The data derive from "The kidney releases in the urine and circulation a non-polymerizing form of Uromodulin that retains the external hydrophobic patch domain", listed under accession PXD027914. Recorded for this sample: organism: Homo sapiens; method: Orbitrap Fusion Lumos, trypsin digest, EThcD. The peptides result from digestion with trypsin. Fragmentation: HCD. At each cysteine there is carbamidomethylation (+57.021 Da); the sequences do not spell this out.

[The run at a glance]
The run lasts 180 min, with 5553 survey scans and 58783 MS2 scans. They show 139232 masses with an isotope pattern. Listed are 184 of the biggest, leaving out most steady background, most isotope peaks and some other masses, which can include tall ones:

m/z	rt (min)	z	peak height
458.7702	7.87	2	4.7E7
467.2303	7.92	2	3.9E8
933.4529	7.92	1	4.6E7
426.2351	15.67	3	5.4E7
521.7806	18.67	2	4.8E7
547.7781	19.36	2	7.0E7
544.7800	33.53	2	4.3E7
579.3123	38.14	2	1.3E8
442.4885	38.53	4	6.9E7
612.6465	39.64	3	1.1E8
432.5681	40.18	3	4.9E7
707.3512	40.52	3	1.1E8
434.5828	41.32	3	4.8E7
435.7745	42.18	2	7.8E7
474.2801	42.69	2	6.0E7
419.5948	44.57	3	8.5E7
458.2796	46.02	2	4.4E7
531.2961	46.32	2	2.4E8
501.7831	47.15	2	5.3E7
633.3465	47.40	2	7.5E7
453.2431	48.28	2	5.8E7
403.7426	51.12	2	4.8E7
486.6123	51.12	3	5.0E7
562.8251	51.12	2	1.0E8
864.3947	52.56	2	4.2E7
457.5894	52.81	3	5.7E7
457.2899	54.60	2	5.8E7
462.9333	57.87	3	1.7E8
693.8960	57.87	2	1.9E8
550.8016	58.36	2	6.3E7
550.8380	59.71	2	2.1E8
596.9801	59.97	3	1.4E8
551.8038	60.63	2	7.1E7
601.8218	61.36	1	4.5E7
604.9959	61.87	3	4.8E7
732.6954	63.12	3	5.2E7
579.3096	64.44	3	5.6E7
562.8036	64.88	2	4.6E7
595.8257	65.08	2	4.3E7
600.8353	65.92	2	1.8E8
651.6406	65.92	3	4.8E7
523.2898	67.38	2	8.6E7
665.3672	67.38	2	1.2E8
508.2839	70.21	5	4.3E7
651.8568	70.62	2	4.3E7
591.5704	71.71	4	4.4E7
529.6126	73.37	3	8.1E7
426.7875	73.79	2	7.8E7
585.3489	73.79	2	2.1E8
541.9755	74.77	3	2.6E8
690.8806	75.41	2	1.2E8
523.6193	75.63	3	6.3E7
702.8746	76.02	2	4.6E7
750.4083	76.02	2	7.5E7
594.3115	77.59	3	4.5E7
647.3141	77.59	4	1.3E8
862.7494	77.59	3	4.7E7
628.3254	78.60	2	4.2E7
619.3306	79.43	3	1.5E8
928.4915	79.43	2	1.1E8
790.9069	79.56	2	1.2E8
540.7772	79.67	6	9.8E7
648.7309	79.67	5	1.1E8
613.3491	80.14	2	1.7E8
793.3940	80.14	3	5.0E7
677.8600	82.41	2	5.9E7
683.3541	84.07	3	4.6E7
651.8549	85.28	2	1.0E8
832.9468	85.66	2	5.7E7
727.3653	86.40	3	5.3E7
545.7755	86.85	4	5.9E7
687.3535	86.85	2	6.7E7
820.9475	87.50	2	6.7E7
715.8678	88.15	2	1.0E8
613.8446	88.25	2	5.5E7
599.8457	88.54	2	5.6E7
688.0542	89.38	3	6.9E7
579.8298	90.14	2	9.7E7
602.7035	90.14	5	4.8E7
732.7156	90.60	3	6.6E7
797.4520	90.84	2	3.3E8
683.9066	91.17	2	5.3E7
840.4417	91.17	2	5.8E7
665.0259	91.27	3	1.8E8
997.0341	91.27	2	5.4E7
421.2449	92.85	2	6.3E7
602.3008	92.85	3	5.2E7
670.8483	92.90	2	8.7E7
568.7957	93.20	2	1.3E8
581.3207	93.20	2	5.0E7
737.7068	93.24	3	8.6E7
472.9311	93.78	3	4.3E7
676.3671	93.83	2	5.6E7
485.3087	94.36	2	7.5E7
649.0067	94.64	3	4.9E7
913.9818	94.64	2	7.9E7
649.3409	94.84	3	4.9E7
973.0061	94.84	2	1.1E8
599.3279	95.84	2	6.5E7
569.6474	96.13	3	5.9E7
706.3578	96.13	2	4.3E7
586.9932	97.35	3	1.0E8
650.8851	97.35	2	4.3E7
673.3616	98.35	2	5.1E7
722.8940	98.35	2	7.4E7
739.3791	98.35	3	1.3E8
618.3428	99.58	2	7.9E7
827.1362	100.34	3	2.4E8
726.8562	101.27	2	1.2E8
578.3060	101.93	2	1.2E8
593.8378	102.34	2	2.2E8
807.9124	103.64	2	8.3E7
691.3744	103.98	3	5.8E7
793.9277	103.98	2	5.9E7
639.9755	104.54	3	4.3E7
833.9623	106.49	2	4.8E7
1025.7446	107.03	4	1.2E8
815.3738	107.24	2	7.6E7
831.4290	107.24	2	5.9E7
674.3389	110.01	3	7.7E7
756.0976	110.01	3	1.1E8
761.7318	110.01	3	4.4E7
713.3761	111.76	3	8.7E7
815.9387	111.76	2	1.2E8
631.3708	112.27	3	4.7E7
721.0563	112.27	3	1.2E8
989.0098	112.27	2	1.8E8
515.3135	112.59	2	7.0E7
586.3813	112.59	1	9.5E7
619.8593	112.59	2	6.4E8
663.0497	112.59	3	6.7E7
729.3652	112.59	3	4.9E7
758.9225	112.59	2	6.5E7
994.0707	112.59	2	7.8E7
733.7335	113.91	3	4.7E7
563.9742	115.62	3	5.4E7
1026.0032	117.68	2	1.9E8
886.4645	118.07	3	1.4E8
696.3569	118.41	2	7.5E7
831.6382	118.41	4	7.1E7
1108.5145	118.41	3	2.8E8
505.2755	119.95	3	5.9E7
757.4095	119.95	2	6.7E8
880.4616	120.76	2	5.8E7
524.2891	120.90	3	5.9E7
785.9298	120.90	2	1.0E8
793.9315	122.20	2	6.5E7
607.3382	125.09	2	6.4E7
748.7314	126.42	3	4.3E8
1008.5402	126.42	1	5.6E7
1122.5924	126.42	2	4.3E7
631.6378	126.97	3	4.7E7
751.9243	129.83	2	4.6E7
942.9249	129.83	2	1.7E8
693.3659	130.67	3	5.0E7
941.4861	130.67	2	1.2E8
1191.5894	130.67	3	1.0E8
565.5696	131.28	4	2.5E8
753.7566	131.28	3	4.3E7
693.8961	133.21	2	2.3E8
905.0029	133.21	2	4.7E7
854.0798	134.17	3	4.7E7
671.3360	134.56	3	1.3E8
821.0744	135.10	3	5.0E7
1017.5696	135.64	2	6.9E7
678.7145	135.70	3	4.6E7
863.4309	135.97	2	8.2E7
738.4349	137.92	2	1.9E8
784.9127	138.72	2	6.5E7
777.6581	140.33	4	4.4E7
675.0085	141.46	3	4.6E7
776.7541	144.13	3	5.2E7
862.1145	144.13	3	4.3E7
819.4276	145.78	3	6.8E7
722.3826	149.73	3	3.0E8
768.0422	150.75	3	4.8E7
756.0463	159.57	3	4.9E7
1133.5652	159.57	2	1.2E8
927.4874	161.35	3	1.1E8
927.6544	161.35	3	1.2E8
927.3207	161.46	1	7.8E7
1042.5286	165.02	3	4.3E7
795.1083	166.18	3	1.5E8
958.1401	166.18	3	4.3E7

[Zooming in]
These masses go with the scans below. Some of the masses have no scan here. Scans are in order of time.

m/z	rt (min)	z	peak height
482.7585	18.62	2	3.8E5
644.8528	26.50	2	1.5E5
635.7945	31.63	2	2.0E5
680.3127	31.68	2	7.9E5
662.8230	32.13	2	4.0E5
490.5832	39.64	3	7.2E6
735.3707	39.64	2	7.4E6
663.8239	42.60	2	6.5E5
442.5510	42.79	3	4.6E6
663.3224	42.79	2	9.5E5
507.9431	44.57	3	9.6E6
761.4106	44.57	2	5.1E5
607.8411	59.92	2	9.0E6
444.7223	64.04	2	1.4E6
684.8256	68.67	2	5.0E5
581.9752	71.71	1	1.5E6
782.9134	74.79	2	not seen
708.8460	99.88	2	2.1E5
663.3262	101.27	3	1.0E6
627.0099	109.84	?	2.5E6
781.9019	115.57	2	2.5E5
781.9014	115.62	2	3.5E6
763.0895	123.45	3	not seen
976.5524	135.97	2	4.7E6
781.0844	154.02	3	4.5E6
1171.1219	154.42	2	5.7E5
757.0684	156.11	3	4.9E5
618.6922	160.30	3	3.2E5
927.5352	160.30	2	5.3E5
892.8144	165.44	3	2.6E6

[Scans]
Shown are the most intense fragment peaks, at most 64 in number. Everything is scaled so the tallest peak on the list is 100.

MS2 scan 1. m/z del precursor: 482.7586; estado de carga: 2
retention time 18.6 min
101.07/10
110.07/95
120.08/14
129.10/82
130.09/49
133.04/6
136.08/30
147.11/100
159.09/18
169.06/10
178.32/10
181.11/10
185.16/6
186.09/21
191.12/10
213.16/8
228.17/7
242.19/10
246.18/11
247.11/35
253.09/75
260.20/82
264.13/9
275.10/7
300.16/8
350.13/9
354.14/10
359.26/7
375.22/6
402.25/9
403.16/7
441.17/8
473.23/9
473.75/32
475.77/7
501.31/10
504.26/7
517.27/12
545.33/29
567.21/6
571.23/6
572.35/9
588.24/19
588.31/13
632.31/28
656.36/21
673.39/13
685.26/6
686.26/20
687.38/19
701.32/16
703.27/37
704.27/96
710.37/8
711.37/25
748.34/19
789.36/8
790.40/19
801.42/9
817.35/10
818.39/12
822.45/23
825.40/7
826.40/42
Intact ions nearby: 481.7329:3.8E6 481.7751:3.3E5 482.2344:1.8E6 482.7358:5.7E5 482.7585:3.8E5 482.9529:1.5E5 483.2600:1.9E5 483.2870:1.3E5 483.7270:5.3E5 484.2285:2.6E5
Suggested sequence: QYQGELVK
Match confidence: probable, 95%
Fragment annotation: y1 147.11, y1-18 129.10, y1-17 130.09, parent-18^2+ 473.75, imm. Y 136.08, y5 545.33, y6-17 656.36, b5-18 588.24, b6-18 701.32, y6 673.39, y2 246.18, a1 101.07, a2 264.13, internal-GEL 300.16, y2-18 228.17, b3-17 403.16, y3 359.26, b2-17 275.10
Another precursor seems to contribute: HDTSFDLK (2+), giving b2 253.09, y2 260.20, b3 354.14, y3 375.22, b4 441.17, b6 703.27, y6 710.37, y7 825.40

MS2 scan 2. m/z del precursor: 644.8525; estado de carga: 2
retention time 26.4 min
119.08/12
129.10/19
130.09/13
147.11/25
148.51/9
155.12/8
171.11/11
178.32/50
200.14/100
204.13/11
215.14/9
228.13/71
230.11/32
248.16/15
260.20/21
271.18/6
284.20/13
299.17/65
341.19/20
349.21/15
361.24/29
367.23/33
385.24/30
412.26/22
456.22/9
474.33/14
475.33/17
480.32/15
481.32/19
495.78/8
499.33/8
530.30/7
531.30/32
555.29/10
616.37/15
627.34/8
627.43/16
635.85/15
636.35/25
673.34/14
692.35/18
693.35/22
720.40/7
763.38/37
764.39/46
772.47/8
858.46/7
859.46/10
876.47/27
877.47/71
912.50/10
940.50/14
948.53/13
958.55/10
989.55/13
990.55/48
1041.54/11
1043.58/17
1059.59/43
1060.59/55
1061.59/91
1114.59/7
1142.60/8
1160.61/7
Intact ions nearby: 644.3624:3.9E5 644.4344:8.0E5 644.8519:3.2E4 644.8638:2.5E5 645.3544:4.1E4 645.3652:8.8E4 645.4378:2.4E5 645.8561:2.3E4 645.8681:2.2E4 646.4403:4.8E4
Suggested sequence: TQTWRPGITTK
Match confidence: confident, 99%
Fragment annotation: y9 1059.59, b2 230.11, y1 147.11, y1-18 129.10, parent-18^2+ 635.85, y3 349.21, y6 616.37, y2 248.16, b8 940.50, b5 673.34, y1-17 130.09, b9 1041.54, a8 912.50, y8 958.55, b10 1142.60, y7 772.47, y9^2+ 530.30, a10 1114.59
Another precursor seems to contribute: NIAIIAHVDHGK (2+), giving y2 204.13, b2 228.13, b3 299.17, y3 341.19, b4 412.26, y4 456.22, y5 555.29, y6 692.35, y7 763.38, y8 876.47, y9 989.55, y10 1060.59

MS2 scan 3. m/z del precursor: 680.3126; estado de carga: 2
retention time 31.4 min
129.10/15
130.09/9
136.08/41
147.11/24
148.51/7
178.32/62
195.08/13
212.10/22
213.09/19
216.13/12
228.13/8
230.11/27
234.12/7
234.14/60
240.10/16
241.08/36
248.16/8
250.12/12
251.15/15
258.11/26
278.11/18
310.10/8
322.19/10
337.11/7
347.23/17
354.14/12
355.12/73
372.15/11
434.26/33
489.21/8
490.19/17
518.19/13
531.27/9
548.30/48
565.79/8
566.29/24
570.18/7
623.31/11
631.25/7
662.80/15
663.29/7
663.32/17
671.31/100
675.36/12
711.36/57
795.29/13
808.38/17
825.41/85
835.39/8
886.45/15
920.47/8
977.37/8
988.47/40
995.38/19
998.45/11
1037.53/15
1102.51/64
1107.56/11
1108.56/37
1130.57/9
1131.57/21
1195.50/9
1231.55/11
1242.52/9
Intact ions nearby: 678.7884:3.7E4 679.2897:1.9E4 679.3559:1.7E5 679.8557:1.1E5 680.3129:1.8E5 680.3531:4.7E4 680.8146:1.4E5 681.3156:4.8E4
Suggested sequence: QENYNYNSLSK
Match confidence: confident, 99%
Fragment annotation: parent-18^2+ 671.31, y7 825.41, b3-17 355.12, y9 1102.51, y2 234.14, y6 711.36, y5 548.30, imm. Y 136.08, y8 988.47, b2-17 241.08, y4 434.26, a2 230.11, b2 258.11, y1 147.11, b8-18 995.38, internal-NY 278.11, y3 347.23, y7-17 808.38, b2-18 240.10, y1-18 129.10, b6-17 795.29, b4-17 518.19, y2-18 216.13, internal-NY-28 250.12, b3-18 354.14, y10 1231.55, b3 372.15, y5-17 531.27, b10-18 1195.50, y1-17 130.09, b5-18 631.25

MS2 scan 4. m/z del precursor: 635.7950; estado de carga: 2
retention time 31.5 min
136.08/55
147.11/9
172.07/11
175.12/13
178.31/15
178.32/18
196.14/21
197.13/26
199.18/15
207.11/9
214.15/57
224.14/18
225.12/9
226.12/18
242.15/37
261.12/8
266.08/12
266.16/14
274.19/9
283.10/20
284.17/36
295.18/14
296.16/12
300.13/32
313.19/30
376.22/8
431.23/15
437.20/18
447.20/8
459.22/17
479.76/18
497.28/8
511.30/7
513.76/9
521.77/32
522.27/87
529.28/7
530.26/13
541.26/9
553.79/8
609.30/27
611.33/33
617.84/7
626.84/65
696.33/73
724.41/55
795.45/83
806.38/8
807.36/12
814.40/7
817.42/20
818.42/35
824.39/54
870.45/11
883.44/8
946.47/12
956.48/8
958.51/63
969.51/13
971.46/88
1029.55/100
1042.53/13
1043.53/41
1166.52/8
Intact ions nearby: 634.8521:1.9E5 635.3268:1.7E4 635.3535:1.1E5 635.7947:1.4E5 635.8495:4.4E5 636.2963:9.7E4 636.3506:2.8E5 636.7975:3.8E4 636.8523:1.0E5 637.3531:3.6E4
Suggested sequence: NGQFQSGTFER
Match confidence: confident, 99%
Fragment annotation: y8 971.46, y6 696.33, y7 824.39, b3 300.13, y5 609.30, b3-17 283.10, y1 175.12, y7-17 807.36, b2 172.07, y9-18^2+ 541.26, y7-18 806.38, b4 447.20
Another precursor seems to contribute: QLAYAINNVHK (2+), giving y1 147.11, b2 242.15, y2 284.17, b3 313.19, y4 497.28, y5 611.33, y6 724.41, y7 795.45, y8 958.51, y9 1029.55

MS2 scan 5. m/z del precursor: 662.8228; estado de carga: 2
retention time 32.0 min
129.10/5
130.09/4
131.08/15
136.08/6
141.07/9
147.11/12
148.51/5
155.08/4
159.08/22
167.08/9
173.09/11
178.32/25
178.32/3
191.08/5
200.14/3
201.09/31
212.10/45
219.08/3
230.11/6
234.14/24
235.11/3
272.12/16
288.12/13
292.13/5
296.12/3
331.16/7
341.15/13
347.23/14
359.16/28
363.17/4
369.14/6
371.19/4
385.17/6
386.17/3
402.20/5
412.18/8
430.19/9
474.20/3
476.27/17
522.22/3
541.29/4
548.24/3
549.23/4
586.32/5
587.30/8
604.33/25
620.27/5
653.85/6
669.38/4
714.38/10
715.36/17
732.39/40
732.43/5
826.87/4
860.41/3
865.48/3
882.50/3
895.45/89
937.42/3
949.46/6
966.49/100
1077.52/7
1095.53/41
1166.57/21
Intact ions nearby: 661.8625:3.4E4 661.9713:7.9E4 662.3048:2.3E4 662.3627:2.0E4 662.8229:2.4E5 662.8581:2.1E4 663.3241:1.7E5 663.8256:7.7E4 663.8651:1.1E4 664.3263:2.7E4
Suggested sequence: ASAEAYQQELSK
Match confidence: confident, 99%
Fragment annotation: y8 966.49, y7 895.45, b3-18 212.10, y9 1095.53, y6 732.39, internal-AE 201.09, b4 359.16, y5 604.33, y2 234.14, b2 159.08, y10 1166.57, y4 476.27, y6-17 715.36, internal-AEA 272.12, a2 131.08, y3 347.23, internal-SAE 288.12, b4-18 341.15, y1 147.11, internal-AE-28 173.09, y6-18 714.38, b5 430.19, b2-18 141.07, b5-18 412.18, y5-17 587.30, y9-18 1077.52, a4 331.16, imm. Y 136.08, y8-17 949.46, b3 230.11, y5-18 586.32, y1-18 129.10, a5 402.20, internal-YQ 292.13, internal-YQQE 549.23, internal-QEL 371.19, y1-17 130.09, internal-AYQ 363.17, internal-QQE 386.17, internal-AY 235.11

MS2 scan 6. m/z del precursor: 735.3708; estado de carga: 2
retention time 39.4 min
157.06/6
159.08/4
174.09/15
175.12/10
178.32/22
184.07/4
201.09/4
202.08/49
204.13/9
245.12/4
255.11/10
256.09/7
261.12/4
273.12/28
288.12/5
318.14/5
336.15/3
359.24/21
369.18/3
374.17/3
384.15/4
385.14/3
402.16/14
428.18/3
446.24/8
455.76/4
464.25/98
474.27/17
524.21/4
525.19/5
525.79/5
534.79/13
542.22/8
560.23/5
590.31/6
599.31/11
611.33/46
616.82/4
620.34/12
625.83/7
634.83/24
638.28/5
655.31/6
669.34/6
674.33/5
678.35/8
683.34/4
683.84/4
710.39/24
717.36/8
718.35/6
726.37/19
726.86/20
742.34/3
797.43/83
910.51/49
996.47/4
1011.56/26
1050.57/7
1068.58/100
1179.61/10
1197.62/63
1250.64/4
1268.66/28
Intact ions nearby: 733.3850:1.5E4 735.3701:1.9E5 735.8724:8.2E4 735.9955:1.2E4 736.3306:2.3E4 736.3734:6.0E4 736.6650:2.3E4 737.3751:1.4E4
Suggested sequence: NSAEGTLSVHDALR
Match confidence: confident, 99%
Fragment annotation: y10 1068.58, y7 797.43, y11 1197.62, y8 910.51, b2 202.08, y5 611.33, y12 1268.66, b3 273.12, y9 1011.56, y12^2+ 634.83, y6 710.39, y3 359.24, parent-17^2+ 726.86, parent-18^2+ 726.37, y4 474.27, a2 174.09, b4 402.16, y10^2+ 534.79, y11^2+ 599.31, y11-18 1179.61, b3-18 255.11, y1 175.12, y13^2+ 678.35, b6-18 542.22, y12-18^2+ 625.83, b3-17 256.09, y10-18 1050.57, b7-18 655.31, y13-18^2+ 669.34, y11-18^2+ 590.31, internal-SAE 288.12, y10-18^2+ 525.79, b6 560.23, internal-AE 201.09, internal-SA 159.08, b10 996.47, b2-18 184.07, y12-18 1250.64, a3 245.12, y8^2+ 455.76, b4-18 384.15, b4-17 385.14, b8-18 742.34, a4 374.17

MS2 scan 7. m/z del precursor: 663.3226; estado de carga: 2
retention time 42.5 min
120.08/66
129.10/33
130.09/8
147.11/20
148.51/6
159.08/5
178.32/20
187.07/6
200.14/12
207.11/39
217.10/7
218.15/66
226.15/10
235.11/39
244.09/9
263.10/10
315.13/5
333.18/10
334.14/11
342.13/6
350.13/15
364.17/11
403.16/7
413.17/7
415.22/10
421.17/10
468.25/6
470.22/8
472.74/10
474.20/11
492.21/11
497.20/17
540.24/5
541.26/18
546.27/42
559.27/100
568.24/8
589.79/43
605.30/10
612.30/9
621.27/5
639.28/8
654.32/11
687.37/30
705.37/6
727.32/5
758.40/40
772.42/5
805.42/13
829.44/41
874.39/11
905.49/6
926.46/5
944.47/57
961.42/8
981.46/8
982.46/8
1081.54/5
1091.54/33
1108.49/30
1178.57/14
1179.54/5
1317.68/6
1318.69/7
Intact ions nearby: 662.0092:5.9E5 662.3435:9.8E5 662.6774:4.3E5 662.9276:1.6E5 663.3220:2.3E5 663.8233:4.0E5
Suggested sequence: FSFDAAKPEDAK
Match confidence: confident, 99%
Fragment annotation: y5 559.27, y2 218.15, imm. F 120.08, y9 944.47, y11^2+ 589.79, y10^2+ 546.27, y8 829.44, y7 758.40, b2 235.11, a2 207.11, y10 1091.54, y1-18 129.10, y6 687.37, b10 1108.49, y1 147.11, y5-18 541.26, b4 497.20, internal-SFD 350.13, y11 1178.57, y2-18 200.14, parent-18^2+ 654.32, b3-18 364.17, internal-FDA 334.14, internal-KP 226.15, y9^2+ 472.74, y3 333.18, internal-SFDA 421.17, y8^2+ 415.22, internal-FD 263.10, y1-17 130.09, b5 568.24, internal-KPED 470.22, b6 639.28, b2-18 217.10, internal-PEDA 413.17, internal-PED 342.13, b11 1179.54, y9-18 926.46, b6-18 621.27
Another precursor seems to contribute: ADGAQPKPTDVVTVHYTGK (3+), giving b2 187.07, b3 244.09, b4 315.13, y4 468.25, b6 540.24, y5 605.30, y7 805.42, b10 981.46

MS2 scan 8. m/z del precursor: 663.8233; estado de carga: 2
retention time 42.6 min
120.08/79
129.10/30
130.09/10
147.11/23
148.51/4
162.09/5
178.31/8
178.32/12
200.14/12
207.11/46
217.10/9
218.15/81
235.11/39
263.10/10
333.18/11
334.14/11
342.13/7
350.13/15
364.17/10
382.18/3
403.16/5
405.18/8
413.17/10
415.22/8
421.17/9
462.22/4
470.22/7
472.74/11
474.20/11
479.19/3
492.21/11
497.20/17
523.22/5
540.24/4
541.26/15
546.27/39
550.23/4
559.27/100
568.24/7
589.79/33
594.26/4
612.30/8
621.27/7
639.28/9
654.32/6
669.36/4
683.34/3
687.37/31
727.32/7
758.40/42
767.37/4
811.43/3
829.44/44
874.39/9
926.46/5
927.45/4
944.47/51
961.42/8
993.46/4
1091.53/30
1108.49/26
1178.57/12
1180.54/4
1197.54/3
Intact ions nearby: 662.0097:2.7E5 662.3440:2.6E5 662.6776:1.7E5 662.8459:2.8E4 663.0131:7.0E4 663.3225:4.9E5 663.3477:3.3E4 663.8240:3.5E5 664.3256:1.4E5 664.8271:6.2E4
Suggested sequence: FSFDAAKPEDAK selected as M+1
Match confidence: confident, 99%
Fragment annotation: y5 559.27, y2 218.15, imm. F 120.08, y9 944.47, a2 207.11, y8 829.44, y7 758.40, b2 235.11, y10^2+ 546.27, y11^2+ 589.79, y6 687.37, y1-18 129.10, y10 1091.53, b10 1108.49, y1 147.11, b4 497.20, internal-SFD 350.13, y5-18 541.26, y11 1178.57, y2-18 200.14, y9^2+ 472.74, y3 333.18, internal-FDA 334.14, b3-18 364.17, internal-FD 263.10, y1-17 130.09, internal-PEDA 413.17, internal-SFDA 421.17, b2-18 217.10, b6 639.28, y8^2+ 415.22, internal-FDAA 405.18, b6-18 621.27, internal-KPED 470.22, internal-PED 342.13, b5 568.24, parent-18^2+ 654.32, y9-18 926.46, y6-18 669.36, a5 540.24, y4 462.22, b7 767.37, b5-18 550.23, y9-17 927.45, b9 993.46, b4-18 479.19, y8-18 811.43, b3 382.18

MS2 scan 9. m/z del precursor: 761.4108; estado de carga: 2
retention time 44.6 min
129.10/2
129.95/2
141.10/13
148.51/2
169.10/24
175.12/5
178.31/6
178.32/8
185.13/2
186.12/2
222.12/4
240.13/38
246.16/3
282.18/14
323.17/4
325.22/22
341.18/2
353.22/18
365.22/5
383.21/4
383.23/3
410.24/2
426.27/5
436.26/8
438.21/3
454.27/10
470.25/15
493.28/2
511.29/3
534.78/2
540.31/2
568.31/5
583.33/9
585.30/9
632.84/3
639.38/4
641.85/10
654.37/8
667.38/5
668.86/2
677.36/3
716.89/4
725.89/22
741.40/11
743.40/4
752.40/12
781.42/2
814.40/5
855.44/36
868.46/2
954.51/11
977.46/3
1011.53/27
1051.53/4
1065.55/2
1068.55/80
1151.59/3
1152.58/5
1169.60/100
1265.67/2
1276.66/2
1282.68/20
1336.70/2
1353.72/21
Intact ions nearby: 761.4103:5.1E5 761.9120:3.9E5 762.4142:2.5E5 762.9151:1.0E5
Suggested sequence: APALTGGVNSAISHAR
Match confidence: confident, 99%
Fragment annotation: y12 1169.60, y11 1068.55, b3 240.13, y8 855.44, y10 1011.53, b2 169.10, y15^2+ 725.89, a4 325.22, y14 1353.72, y13 1282.68, b4 353.22, y4 470.25, internal-PAL 282.18, a2 141.10, parent-18^2+ 752.40, y9 954.51, y7 741.40, b5 454.27, y13^2+ 641.85, y12^2+ 585.30, y5 583.33, b5-18 436.26, y6 654.37, a5 426.27, b8 667.38, y1 175.12, y12-17 1152.58, b7 568.31, y3 383.21, y15-18^2+ 716.89, a8 639.38, b3-18 222.12, y11-17 1051.53, y2 246.16, y12-18 1151.59, b6 511.29, y14^2+ 677.36, y13-18^2+ 632.84, internal-PALT 383.23, y13-17 1265.67, b6-18 493.28, b9 781.42, y14-17 1336.70, y11^2+ 534.78, b14 1276.66, internal-AL 185.13, b10 868.46, a7 540.31, y14-17^2+ 668.86

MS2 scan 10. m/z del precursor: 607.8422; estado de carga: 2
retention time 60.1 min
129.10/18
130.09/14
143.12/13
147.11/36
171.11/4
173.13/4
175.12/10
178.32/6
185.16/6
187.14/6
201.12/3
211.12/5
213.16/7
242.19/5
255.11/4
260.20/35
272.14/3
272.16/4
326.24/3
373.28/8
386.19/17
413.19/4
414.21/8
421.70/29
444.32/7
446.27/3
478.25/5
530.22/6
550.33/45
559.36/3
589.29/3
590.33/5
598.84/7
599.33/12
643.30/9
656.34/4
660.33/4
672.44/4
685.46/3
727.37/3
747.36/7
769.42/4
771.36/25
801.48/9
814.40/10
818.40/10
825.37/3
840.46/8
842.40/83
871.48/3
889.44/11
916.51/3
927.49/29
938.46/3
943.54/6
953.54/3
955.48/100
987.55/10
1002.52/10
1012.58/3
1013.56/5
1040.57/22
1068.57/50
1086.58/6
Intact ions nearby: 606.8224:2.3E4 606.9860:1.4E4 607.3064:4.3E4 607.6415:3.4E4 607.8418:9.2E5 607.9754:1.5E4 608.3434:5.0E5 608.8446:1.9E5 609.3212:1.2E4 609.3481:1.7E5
Suggested sequence: DREELQALLK
Match confidence: confident, 99%
Fragment annotation: b8 955.48, b7 842.40, b9 1068.57, y9^2+ 550.33, y1 147.11, y2 260.20, b7^2+ 421.70, b6 771.36, y1-18 129.10, b6^2+ 386.19, y1-17 130.09, parent-17^2+ 599.33, a7 814.40, b5 643.30, y3 373.28, parent-18^2+ 598.84, y4 444.32, b4 530.22, y8 943.54, y2-18 242.19, b8^2+ 478.25, b7-17^2+ 413.19, b2-17 255.11, b7-17 825.37, y6 685.46, b8-17 938.46, b2 272.14
Another precursor seems to contribute: ARADELIASLR (2+), giving y1 175.12, b4 414.21, y4 446.27, y5 559.36, b6 656.34, y6 672.44, b7 769.42, y7 801.48, b8 840.46, y8 916.51, b9 927.49, y9 987.55, b10 1040.57

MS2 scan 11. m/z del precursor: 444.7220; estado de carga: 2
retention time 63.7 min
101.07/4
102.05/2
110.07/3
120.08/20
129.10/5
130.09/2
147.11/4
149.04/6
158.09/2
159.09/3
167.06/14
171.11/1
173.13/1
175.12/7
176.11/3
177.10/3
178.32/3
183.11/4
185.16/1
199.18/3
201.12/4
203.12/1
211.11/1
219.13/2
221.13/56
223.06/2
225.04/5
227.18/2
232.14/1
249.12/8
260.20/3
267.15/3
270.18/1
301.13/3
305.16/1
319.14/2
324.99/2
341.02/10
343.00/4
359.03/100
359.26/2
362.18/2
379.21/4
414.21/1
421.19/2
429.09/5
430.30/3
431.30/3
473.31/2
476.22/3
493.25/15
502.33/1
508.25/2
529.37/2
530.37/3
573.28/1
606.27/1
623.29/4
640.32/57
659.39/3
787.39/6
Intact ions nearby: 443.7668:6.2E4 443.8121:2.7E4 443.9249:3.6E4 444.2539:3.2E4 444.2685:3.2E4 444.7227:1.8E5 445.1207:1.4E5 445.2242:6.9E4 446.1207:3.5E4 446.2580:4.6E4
Suggested sequence: TFFNGFR
Match confidence: confident, 99%
Fragment annotation: y5 640.32, a2 221.13, imm. F 120.08, y4 493.25, b2 249.12, y1 175.12, y6 787.39, y3 379.21, y5-17 623.29, y4-17 476.22, y3-17 362.18, y1-17 158.09, internal-FNG 319.14, y2-17 305.16

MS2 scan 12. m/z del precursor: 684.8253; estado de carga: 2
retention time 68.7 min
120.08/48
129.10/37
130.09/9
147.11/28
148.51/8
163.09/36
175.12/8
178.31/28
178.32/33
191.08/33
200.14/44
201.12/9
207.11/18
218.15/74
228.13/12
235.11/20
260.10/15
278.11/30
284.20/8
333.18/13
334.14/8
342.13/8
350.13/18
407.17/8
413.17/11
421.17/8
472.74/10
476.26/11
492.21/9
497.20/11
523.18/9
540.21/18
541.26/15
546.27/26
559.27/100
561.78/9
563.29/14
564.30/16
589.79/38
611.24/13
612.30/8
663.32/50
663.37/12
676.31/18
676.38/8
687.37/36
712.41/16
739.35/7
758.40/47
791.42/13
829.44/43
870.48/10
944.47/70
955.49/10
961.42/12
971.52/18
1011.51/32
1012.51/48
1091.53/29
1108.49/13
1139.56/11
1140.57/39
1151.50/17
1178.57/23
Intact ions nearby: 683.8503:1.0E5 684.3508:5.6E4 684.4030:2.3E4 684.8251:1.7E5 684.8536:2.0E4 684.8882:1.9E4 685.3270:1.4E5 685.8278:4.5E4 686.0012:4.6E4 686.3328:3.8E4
Against scan 7, this peptide measures about 43.01 Da heavier. The peaks in common include scan 7's y7, y8, y9, y9^2+, y10, y10^2+, y11 and y11^2+. Moved by the same mass: scan 7's b2 to 278.11, b4 to 540.21, b5 to 611.24, b10 to 1151.50.
Suggested sequence: [Carbamyl]-FSFDAAKPEDAK
Match confidence: probable, 90%
Fragment annotation: y5 559.27, y2 218.15, y9 944.47, imm. F 120.08, y7 758.40, y2-18 200.14, y8 829.44, y11^2+ 589.79, y1-18 129.10, a1 163.09, y6 687.37, b1 191.08, b2 278.11, y10 1091.53, y1 147.11, y10^2+ 546.27, y11 1178.57, internal-SF 235.11, internal-SFD 350.13, b4 540.21, internal-SF-28 207.11, parent-17^2+ 676.31, b10 1151.50, b2-18 260.10, y5-18 541.26, b5 611.24, y3 333.18, internal-PEDA 413.17, y9^2+ 472.74, y1-17 130.09, y2-17 201.12, internal-SFDA 421.17, b3-18 407.17, internal-FDA 334.14, internal-PED 342.13

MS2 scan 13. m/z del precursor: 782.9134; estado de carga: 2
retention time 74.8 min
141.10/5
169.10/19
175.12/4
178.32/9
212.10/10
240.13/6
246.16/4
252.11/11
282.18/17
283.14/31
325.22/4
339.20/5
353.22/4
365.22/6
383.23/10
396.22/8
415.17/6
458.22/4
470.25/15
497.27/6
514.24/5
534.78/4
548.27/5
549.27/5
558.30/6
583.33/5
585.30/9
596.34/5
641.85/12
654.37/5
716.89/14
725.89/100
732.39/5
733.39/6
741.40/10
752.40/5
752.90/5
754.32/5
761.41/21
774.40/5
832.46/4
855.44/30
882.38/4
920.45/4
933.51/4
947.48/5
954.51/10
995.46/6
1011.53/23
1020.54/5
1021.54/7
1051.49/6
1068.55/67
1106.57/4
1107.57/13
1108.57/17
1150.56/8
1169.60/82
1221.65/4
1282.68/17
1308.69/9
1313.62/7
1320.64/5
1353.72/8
Relative to scan 9, the neutral mass is about 43.01 Da heavier. Recurring here: that scan's y11, y11^2+, y12, y12^2+, y13, y13^2+, y14 and y15^2+. Shifted by that mass: that scan's b2 to 212.10, b3 to 283.14, b4 to 396.22, b5 to 497.27.
Suggested sequence: [Carbamyl]-APALTGGVNSAISHAR
Match confidence: probable, 85%
Fragment annotation: y15^2+ 725.89, y12 1169.60, y11 1068.55, b3 283.14, y8 855.44, y10 1011.53, internal-PA 169.10, internal-PAL 282.18, y13 1282.68, y4 470.25, y15-18^2+ 716.89, y13^2+ 641.85, internal-PALT 383.23, y7 741.40, b2 212.10, y9 954.51, y12^2+ 585.30, y14 1353.72, b4 396.22, b5 497.27, y5 583.33, y6 654.37, internal-PA-28 141.10, parent-17^2+ 774.40, y2 246.16, y1 175.12, y11^2+ 534.78

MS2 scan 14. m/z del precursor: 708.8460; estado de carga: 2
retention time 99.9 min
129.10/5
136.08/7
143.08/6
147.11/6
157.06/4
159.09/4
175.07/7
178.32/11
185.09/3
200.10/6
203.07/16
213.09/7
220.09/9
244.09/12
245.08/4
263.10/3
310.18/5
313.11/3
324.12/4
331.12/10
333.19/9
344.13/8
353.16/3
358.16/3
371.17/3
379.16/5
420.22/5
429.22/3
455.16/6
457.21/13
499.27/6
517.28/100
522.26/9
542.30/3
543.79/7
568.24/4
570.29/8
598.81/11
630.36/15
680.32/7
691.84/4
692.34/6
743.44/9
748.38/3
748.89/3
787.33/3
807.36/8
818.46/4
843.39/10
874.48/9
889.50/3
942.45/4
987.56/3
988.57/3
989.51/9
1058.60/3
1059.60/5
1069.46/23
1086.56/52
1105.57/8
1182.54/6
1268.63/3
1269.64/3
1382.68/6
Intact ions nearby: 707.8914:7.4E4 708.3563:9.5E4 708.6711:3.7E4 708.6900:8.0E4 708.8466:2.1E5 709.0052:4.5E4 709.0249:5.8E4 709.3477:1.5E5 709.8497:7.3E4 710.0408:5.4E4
Suggested sequence: SDQPDMLIPSWK
Match confidence: confident, 99%
Fragment annotation: y4 517.28, y9 1086.56, b2 203.07, y5 630.36, internal-PDML 457.21, internal-DQ 244.09, y10-18^2+ 598.81, b3 331.12, y2 333.19, y8 989.51, y7 874.48, y6 743.44, internal-PDM 344.13, internal-PDMLI 570.29, a2 175.07, internal-PD 213.09, y9^2+ 543.79, y4-18 499.27, y1 147.11, y1-18 129.10, y3 420.22, imm. W 159.09, internal-PSW-18 353.16, internal-PS 185.09, b7 787.33, internal-PSW 371.17, b3-18 313.11

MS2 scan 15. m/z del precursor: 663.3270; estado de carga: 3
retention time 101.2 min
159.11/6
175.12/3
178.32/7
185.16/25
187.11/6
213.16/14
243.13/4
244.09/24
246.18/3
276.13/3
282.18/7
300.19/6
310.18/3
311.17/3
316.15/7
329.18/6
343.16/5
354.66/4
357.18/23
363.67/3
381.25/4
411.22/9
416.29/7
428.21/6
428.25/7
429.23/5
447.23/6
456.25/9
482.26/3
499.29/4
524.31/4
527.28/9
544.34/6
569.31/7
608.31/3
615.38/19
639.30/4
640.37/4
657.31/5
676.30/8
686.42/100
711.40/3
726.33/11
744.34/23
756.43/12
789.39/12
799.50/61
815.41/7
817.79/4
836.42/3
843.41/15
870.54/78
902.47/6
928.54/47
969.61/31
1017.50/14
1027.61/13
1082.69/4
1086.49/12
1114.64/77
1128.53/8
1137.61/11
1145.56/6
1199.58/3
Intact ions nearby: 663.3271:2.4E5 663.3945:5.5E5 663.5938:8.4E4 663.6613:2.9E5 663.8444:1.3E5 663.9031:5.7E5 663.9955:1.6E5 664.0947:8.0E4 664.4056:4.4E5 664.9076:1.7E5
Suggested sequence: [Carbamyl]-RWPSSSVQDLLNDHKY
Match confidence: likely, 80%
Fragment annotation: b6 744.34, b7 843.41, y8 1017.50, b9 1086.49, y6 789.39, b6-18 726.33, y9-17 1128.53, y5 676.30, a7 815.41, y3 447.23, y7 902.47, y9 1145.56, b5 657.31, b5-18 639.30, b6-18^2+ 363.67, b10 1199.58, y2 310.18

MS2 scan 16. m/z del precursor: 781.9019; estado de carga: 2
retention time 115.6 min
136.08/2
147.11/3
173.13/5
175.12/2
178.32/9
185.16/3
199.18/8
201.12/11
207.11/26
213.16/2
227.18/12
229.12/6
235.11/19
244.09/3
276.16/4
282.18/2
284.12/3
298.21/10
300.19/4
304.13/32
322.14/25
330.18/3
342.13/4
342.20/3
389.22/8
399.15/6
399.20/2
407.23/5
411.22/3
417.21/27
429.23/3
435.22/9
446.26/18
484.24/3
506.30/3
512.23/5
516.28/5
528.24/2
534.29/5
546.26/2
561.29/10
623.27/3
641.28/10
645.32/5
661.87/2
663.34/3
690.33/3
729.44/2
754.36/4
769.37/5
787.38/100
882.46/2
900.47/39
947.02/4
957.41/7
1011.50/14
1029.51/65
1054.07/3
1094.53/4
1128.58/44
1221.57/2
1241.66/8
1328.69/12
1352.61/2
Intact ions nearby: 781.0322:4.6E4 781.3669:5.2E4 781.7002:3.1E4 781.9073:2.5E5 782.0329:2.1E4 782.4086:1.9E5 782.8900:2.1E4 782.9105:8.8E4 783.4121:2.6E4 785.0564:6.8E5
Suggested sequence: SFSLVELPEDGLEK
Match confidence: confident, 99%
Fragment annotation: y7 787.38, y9 1029.51, y10 1128.58, y8 900.47, b3-18 304.13, b4-18 417.21, a2 207.11, b3 322.14, b2 235.11, y4 446.26, y9-18 1011.50, y12 1328.69, internal-SL 201.12, y5 561.29, internal-PEDGLE 641.28, b4 435.22, y11 1241.66, internal-PEDG 399.15, internal-VE 229.12, internal-PEDGL 512.23, b5-18 516.28, b5 534.29, y7-18 769.37, a4 407.23, internal-SL-28 173.13, b6-18 645.32, internal-SLV 300.19, y2 276.16, internal-PED 342.13, internal-LVE 342.20, a5 506.30, y4-17 429.23, b6 663.34, internal-LV-28 185.16, y6 690.33, y1 147.11, y8-18 882.46, internal-SLV-18 282.18, internal-LV 213.16

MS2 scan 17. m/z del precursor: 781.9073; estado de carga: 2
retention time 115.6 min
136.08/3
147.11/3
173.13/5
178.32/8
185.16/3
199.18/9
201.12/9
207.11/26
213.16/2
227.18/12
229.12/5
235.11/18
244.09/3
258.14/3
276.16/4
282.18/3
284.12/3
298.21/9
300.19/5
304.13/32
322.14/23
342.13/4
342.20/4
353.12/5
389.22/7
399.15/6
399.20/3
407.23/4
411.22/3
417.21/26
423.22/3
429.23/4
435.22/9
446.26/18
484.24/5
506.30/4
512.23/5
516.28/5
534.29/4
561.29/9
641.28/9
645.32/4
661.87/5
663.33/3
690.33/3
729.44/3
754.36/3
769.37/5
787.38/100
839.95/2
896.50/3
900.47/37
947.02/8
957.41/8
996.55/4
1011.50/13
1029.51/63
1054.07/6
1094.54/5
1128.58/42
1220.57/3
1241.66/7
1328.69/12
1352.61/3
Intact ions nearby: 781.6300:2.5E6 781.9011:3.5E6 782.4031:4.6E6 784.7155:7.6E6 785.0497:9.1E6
Same precursor as scan 16 and at about the same time. The peaks in common include scan 16's y5, y6, y7, y8, y9, y10, y11 and y12.
Suggested sequence: SFSLVELPEDGLEK
Match confidence: probable, 90%
Fragment annotation: y7 787.38, y9 1029.51, y10 1128.58, y8 900.47, b3-18 304.13, a2 207.11, b4-18 417.21, b3 322.14, b2 235.11, y4 446.26, y9-18 1011.50, y12 1328.69, internal-SL 201.12, b4 435.22, internal-PEDGLE 641.28, y5 561.29, y11 1241.66, internal-PEDG 399.15, b5-18 516.28, internal-PEDGL 512.23, internal-SL-28 173.13, y7-18 769.37, internal-VE 229.12, internal-SLV 300.19, b6-18 645.32, internal-PED 342.13, y4-17 429.23, a4 407.23, internal-LVE 342.20, a5 506.30, b5 534.29, y2 276.16, y2-18 258.14, internal-LV-28 185.16, b6 663.33, y1 147.11, y6 690.33, internal-SLV-18 282.18, internal-LV 213.16

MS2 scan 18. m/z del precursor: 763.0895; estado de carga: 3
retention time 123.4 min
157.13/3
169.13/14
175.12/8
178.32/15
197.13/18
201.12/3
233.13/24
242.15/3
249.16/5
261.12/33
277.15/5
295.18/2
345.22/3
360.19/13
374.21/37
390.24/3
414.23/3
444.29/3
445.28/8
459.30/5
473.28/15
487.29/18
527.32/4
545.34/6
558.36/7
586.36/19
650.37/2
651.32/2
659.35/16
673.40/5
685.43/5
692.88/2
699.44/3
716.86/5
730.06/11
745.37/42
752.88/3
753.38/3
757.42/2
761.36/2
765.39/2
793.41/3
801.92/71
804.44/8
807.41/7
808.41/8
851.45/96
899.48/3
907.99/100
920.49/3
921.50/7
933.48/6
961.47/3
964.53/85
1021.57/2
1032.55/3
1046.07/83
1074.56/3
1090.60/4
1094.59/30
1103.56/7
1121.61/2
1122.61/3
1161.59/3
Suggested sequence: VPYLLVIGDREVEMQTVAVR
Match confidence: confident, 99%
Fragment annotation: y16^2+ 907.99, y15^2+ 851.45, y17^2+ 964.53, y18^2+ 1046.07, y14^2+ 801.92, y13^2+ 745.37, internal-PYL 374.21, internal-PY 261.12, y19^2+ 1094.59, internal-PY-28 233.13, b5 586.36, internal-PYLL 487.29, b2 197.13, y11^2+ 659.35, b4 473.28, a2 169.13, b3 360.19, y19^3+ 730.06, y1 175.12, y7 804.44, a4 445.28, a5 558.36, y8 933.48, y5 545.34, y6 673.40, internal-YL 277.15, y12^2+ 716.86, b6 685.43, internal-YL-28 249.16, y10 1161.59, y14-17^2+ 793.41, y3 345.22, y16-17^2+ 899.48, internal-PYLLVI 699.44, y9 1032.55, internal-YLL 390.24, internal-TV 201.12, y4 444.29, parent-17^3+ 757.42

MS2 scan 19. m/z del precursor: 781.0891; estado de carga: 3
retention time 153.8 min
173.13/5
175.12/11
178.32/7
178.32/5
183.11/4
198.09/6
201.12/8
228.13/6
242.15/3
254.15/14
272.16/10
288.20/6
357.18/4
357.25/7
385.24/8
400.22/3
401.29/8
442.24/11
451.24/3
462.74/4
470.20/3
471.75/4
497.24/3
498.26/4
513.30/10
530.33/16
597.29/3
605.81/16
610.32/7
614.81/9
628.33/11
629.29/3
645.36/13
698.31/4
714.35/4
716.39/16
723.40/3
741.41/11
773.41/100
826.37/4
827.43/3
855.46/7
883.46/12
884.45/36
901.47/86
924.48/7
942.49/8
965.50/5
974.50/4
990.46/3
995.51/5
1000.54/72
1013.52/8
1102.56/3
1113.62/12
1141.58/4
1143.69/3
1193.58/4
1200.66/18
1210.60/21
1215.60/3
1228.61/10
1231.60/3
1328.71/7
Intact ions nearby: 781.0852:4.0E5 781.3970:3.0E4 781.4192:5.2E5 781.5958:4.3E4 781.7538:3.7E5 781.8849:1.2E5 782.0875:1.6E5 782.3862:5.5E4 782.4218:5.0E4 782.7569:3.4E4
Suggested sequence: LSALQDINSAQSLVQGADEILR
Match confidence: probable, 90%
Fragment annotation: y7 773.41, y8 901.47, y9 1000.54, y8-17 884.45, b12-18 1210.60, y11 1200.66, y6 716.39, y4 530.33, b3-18 254.15, y5 645.36, y10 1113.62, y8-18 883.46, y1 175.12, y8-18^2+ 442.24, b6 628.33, b7 741.41, b3 272.16, b5 513.30, b12 1228.61, b10 1013.52, b4 385.24, b2 201.12, y3 401.29, b9 942.49, a4 357.25, b8 855.46, b6-18 610.32, y12 1328.71, b9-18 924.48, y2 288.20, internal-IN 228.13, a2 173.13, b10-18 995.51, b11 1141.58, internal-LQD 357.18, b2-18 183.11, b7-18 723.40, y8^2+ 451.24, internal-SALQ 400.22, internal-LQ 242.15

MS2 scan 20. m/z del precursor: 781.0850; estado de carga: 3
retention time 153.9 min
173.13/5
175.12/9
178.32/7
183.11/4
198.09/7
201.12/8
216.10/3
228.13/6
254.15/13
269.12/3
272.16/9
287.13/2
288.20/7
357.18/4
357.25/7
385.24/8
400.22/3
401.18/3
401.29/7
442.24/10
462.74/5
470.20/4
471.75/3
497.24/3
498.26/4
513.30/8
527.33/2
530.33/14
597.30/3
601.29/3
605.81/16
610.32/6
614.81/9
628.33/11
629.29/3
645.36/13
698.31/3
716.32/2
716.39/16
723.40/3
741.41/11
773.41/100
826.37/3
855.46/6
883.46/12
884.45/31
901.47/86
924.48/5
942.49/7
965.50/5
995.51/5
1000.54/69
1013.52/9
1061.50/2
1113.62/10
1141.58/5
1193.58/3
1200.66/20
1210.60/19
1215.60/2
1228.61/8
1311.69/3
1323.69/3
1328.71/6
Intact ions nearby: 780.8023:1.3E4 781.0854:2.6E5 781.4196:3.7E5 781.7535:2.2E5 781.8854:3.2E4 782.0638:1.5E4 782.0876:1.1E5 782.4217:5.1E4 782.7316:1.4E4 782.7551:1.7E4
The same precursor as scan 19 and at about the same time. The peaks in common include scan 19's y5, y6, y7, y8, y9, y10, y11 and y12.
Suggested sequence: LSALQDINSAQSLVQGADEILR
Match confidence: confident, 99%
Fragment annotation: y7 773.41, y8 901.47, y9 1000.54, y8-17 884.45, y11 1200.66, b12-18 1210.60, y6 716.39, y4 530.33, y5 645.36, b3-18 254.15, y8-18 883.46, b6 628.33, b7 741.41, y10 1113.62, y8-18^2+ 442.24, y1 175.12, b3 272.16, b10 1013.52, b12 1228.61, b2 201.12, b5 513.30, b4 385.24, b9 942.49, y3 401.29, y2 288.20, internal-QS-18 198.09, a4 357.25, b8 855.46, y12 1328.71, internal-IN 228.13, b6-18 610.32, b9-18 924.48, a2 173.13, b10-18 995.51, b11 1141.58, b2-18 183.11, internal-LQD 357.18, internal-SALQ 400.22, internal-QS 216.10, internal-NSAQ 401.18, b7-18 723.40, internal-SAQ-18 269.12, b13-18 1323.69, y12-17 1311.69, internal-SAQ 287.13

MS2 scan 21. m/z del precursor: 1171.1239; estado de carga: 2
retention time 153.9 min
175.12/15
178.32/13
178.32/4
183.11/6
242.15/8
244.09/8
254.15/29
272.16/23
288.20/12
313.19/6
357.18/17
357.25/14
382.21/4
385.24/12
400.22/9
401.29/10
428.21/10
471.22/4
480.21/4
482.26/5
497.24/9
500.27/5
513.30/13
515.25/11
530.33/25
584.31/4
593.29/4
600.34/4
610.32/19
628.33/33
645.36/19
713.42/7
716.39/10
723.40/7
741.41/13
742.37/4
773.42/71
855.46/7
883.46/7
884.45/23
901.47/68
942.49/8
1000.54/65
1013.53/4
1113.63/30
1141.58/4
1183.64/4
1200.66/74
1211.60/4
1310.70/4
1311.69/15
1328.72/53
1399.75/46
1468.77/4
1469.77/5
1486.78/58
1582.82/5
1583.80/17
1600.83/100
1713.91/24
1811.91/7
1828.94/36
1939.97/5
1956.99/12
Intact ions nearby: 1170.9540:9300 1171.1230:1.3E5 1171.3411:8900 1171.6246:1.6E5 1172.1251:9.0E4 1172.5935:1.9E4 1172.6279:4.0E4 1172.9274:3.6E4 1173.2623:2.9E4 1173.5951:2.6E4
Same neutral mass as scan 20, at another charge and at about the same time. The peaks in common include scan 20's y5, y6, y7, y8, y9, y10, y11 and y12.
Suggested sequence: LSALQDINSAQSLVQGADEILR
Match confidence: confident, 99%
Fragment annotation: y15 1600.83, y11 1200.66, y7 773.42, y8 901.47, y9 1000.54, y14 1486.78, y12 1328.72, y13 1399.75, y17 1828.94, b6 628.33, y10 1113.63, b3-18 254.15, y4 530.33, y16 1713.91, b3 272.16, y8-17 884.45, y5 645.36, b6-18 610.32, y15-17 1583.80, internal-LQD 357.18, y12-17 1311.69, y1 175.12, a4 357.25, b5 513.30, b7 741.41, y2 288.20, b4 385.24, y18 1956.99, internal-ALQD 428.21, y3 401.29, y6 716.39, internal-SALQ 400.22, internal-LQ 242.15, internal-QD 244.09, b9 942.49, b8 855.46, a7 713.42, y8-18 883.46, b18 1811.91, b7-18 723.40, internal-ALQ 313.19, b2-18 183.11, y15-18 1582.82, y18-17 1939.97, y14-17 1469.77, y12-18 1310.70, internal-QDIN 471.22, b11 1141.58, y11-17 1183.64, y14-18 1468.77, b10 1013.53, a6 600.34

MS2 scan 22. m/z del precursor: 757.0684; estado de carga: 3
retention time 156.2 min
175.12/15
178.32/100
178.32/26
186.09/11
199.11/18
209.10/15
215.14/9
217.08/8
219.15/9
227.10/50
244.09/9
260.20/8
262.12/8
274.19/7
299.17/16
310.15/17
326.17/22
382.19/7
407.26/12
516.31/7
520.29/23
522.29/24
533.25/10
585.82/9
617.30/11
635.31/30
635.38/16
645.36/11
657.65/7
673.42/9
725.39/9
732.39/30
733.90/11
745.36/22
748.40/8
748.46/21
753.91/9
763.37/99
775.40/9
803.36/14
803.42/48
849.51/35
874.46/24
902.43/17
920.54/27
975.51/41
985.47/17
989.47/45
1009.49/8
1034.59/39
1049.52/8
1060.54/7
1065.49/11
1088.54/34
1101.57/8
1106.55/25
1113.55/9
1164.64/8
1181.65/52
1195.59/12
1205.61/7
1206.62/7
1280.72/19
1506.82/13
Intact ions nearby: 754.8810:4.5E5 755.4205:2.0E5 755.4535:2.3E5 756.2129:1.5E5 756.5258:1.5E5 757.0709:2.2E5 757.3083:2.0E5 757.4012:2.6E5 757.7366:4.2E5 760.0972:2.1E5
Suggested sequence: HATPLDQPEVFNATLLDFLK
Match confidence: confident, 99%
Fragment annotation: b7 763.37, y10 1181.65, internal-PE 227.10, b9 989.47, y9 1034.59, y7 849.51, b10 1088.54, b6 635.31, y8 920.54, y4 522.29, b5 520.29, b7-18 745.36, internal-PLD 326.17, y6 748.46, y11 1280.72, internal-TP 199.11, b3 310.15, y5 635.38, b2 209.10, y13 1506.82, y3 407.26, b6-18 617.30, internal-NA 186.09, internal-TL 215.14, internal-DQ 244.09, y13^2+ 753.91, y2 260.20, internal-FN 262.12, y10-17 1164.64, a10 1060.54, b7^2+ 382.19

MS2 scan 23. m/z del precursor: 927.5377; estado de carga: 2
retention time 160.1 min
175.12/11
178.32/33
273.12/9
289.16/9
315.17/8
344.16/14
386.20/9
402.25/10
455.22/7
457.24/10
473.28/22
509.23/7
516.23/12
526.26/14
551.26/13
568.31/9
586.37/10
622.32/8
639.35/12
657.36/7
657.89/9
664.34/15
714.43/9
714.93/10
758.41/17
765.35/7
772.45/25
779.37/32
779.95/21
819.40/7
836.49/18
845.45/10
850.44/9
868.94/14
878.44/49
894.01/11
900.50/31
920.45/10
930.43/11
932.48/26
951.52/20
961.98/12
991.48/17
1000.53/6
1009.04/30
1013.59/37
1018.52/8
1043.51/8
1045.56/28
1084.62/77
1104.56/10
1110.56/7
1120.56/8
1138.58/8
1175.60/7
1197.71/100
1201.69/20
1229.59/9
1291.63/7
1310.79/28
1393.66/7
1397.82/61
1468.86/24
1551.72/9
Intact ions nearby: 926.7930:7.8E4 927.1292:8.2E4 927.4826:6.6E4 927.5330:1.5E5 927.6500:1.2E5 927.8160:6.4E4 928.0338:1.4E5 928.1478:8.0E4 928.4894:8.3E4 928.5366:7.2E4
Suggested sequence: ISNAASIIALQWLALNR
Match confidence: confident, 99%
Fragment annotation: y10 1197.71, y9 1084.62, y12 1397.82, y8 1013.59, y7 900.50, y11 1310.79, y6 772.45, y13 1468.86, y4 473.28, b6-18 526.26, internal-SNAA 344.16, b7-18 639.35, y1 175.12, y5 586.37, b5 457.24, y3 402.25, internal-SNA 273.12, b4 386.20, y2 289.16, b3 315.17, b7 657.36

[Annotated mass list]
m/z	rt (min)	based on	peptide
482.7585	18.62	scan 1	QYQGELVK
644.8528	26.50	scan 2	TQTWRPGITTK
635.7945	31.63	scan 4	NGQFQSGTFER
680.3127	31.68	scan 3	QENYNYNSLSK
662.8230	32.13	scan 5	ASAEAYQQELSK
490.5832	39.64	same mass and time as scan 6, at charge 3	NSAEGTLSVHDALR
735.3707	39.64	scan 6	NSAEGTLSVHDALR
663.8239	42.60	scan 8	FSFDAAKPEDAK selected as M+1
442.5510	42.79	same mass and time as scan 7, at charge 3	FSFDAAKPEDAK
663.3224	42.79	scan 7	FSFDAAKPEDAK
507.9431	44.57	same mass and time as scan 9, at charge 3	APALTGGVNSAISHAR
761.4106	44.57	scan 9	APALTGGVNSAISHAR
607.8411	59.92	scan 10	DREELQALLK
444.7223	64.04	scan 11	TFFNGFR
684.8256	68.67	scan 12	[Carbamyl]-FSFDAAKPEDAK
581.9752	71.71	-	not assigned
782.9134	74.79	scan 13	[Carbamyl]-APALTGGVNSAISHAR
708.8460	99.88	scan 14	SDQPDMLIPSWK
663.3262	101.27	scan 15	[Carbamyl]-RWPSSSVQDLLNDHKY (uncertain)
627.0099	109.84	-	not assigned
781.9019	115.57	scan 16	SFSLVELPEDGLEK
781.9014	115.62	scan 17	SFSLVELPEDGLEK
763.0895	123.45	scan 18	VPYLLVIGDREVEMQTVAVR
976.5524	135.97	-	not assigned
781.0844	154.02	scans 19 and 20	LSALQDINSAQSLVQGADEILR
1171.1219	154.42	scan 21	LSALQDINSAQSLVQGADEILR
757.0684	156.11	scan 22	HATPLDQPEVFNATLLDFLK
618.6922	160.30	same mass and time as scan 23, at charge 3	ISNAASIIALQWLALNR
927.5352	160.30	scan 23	ISNAASIIALQWLALNR
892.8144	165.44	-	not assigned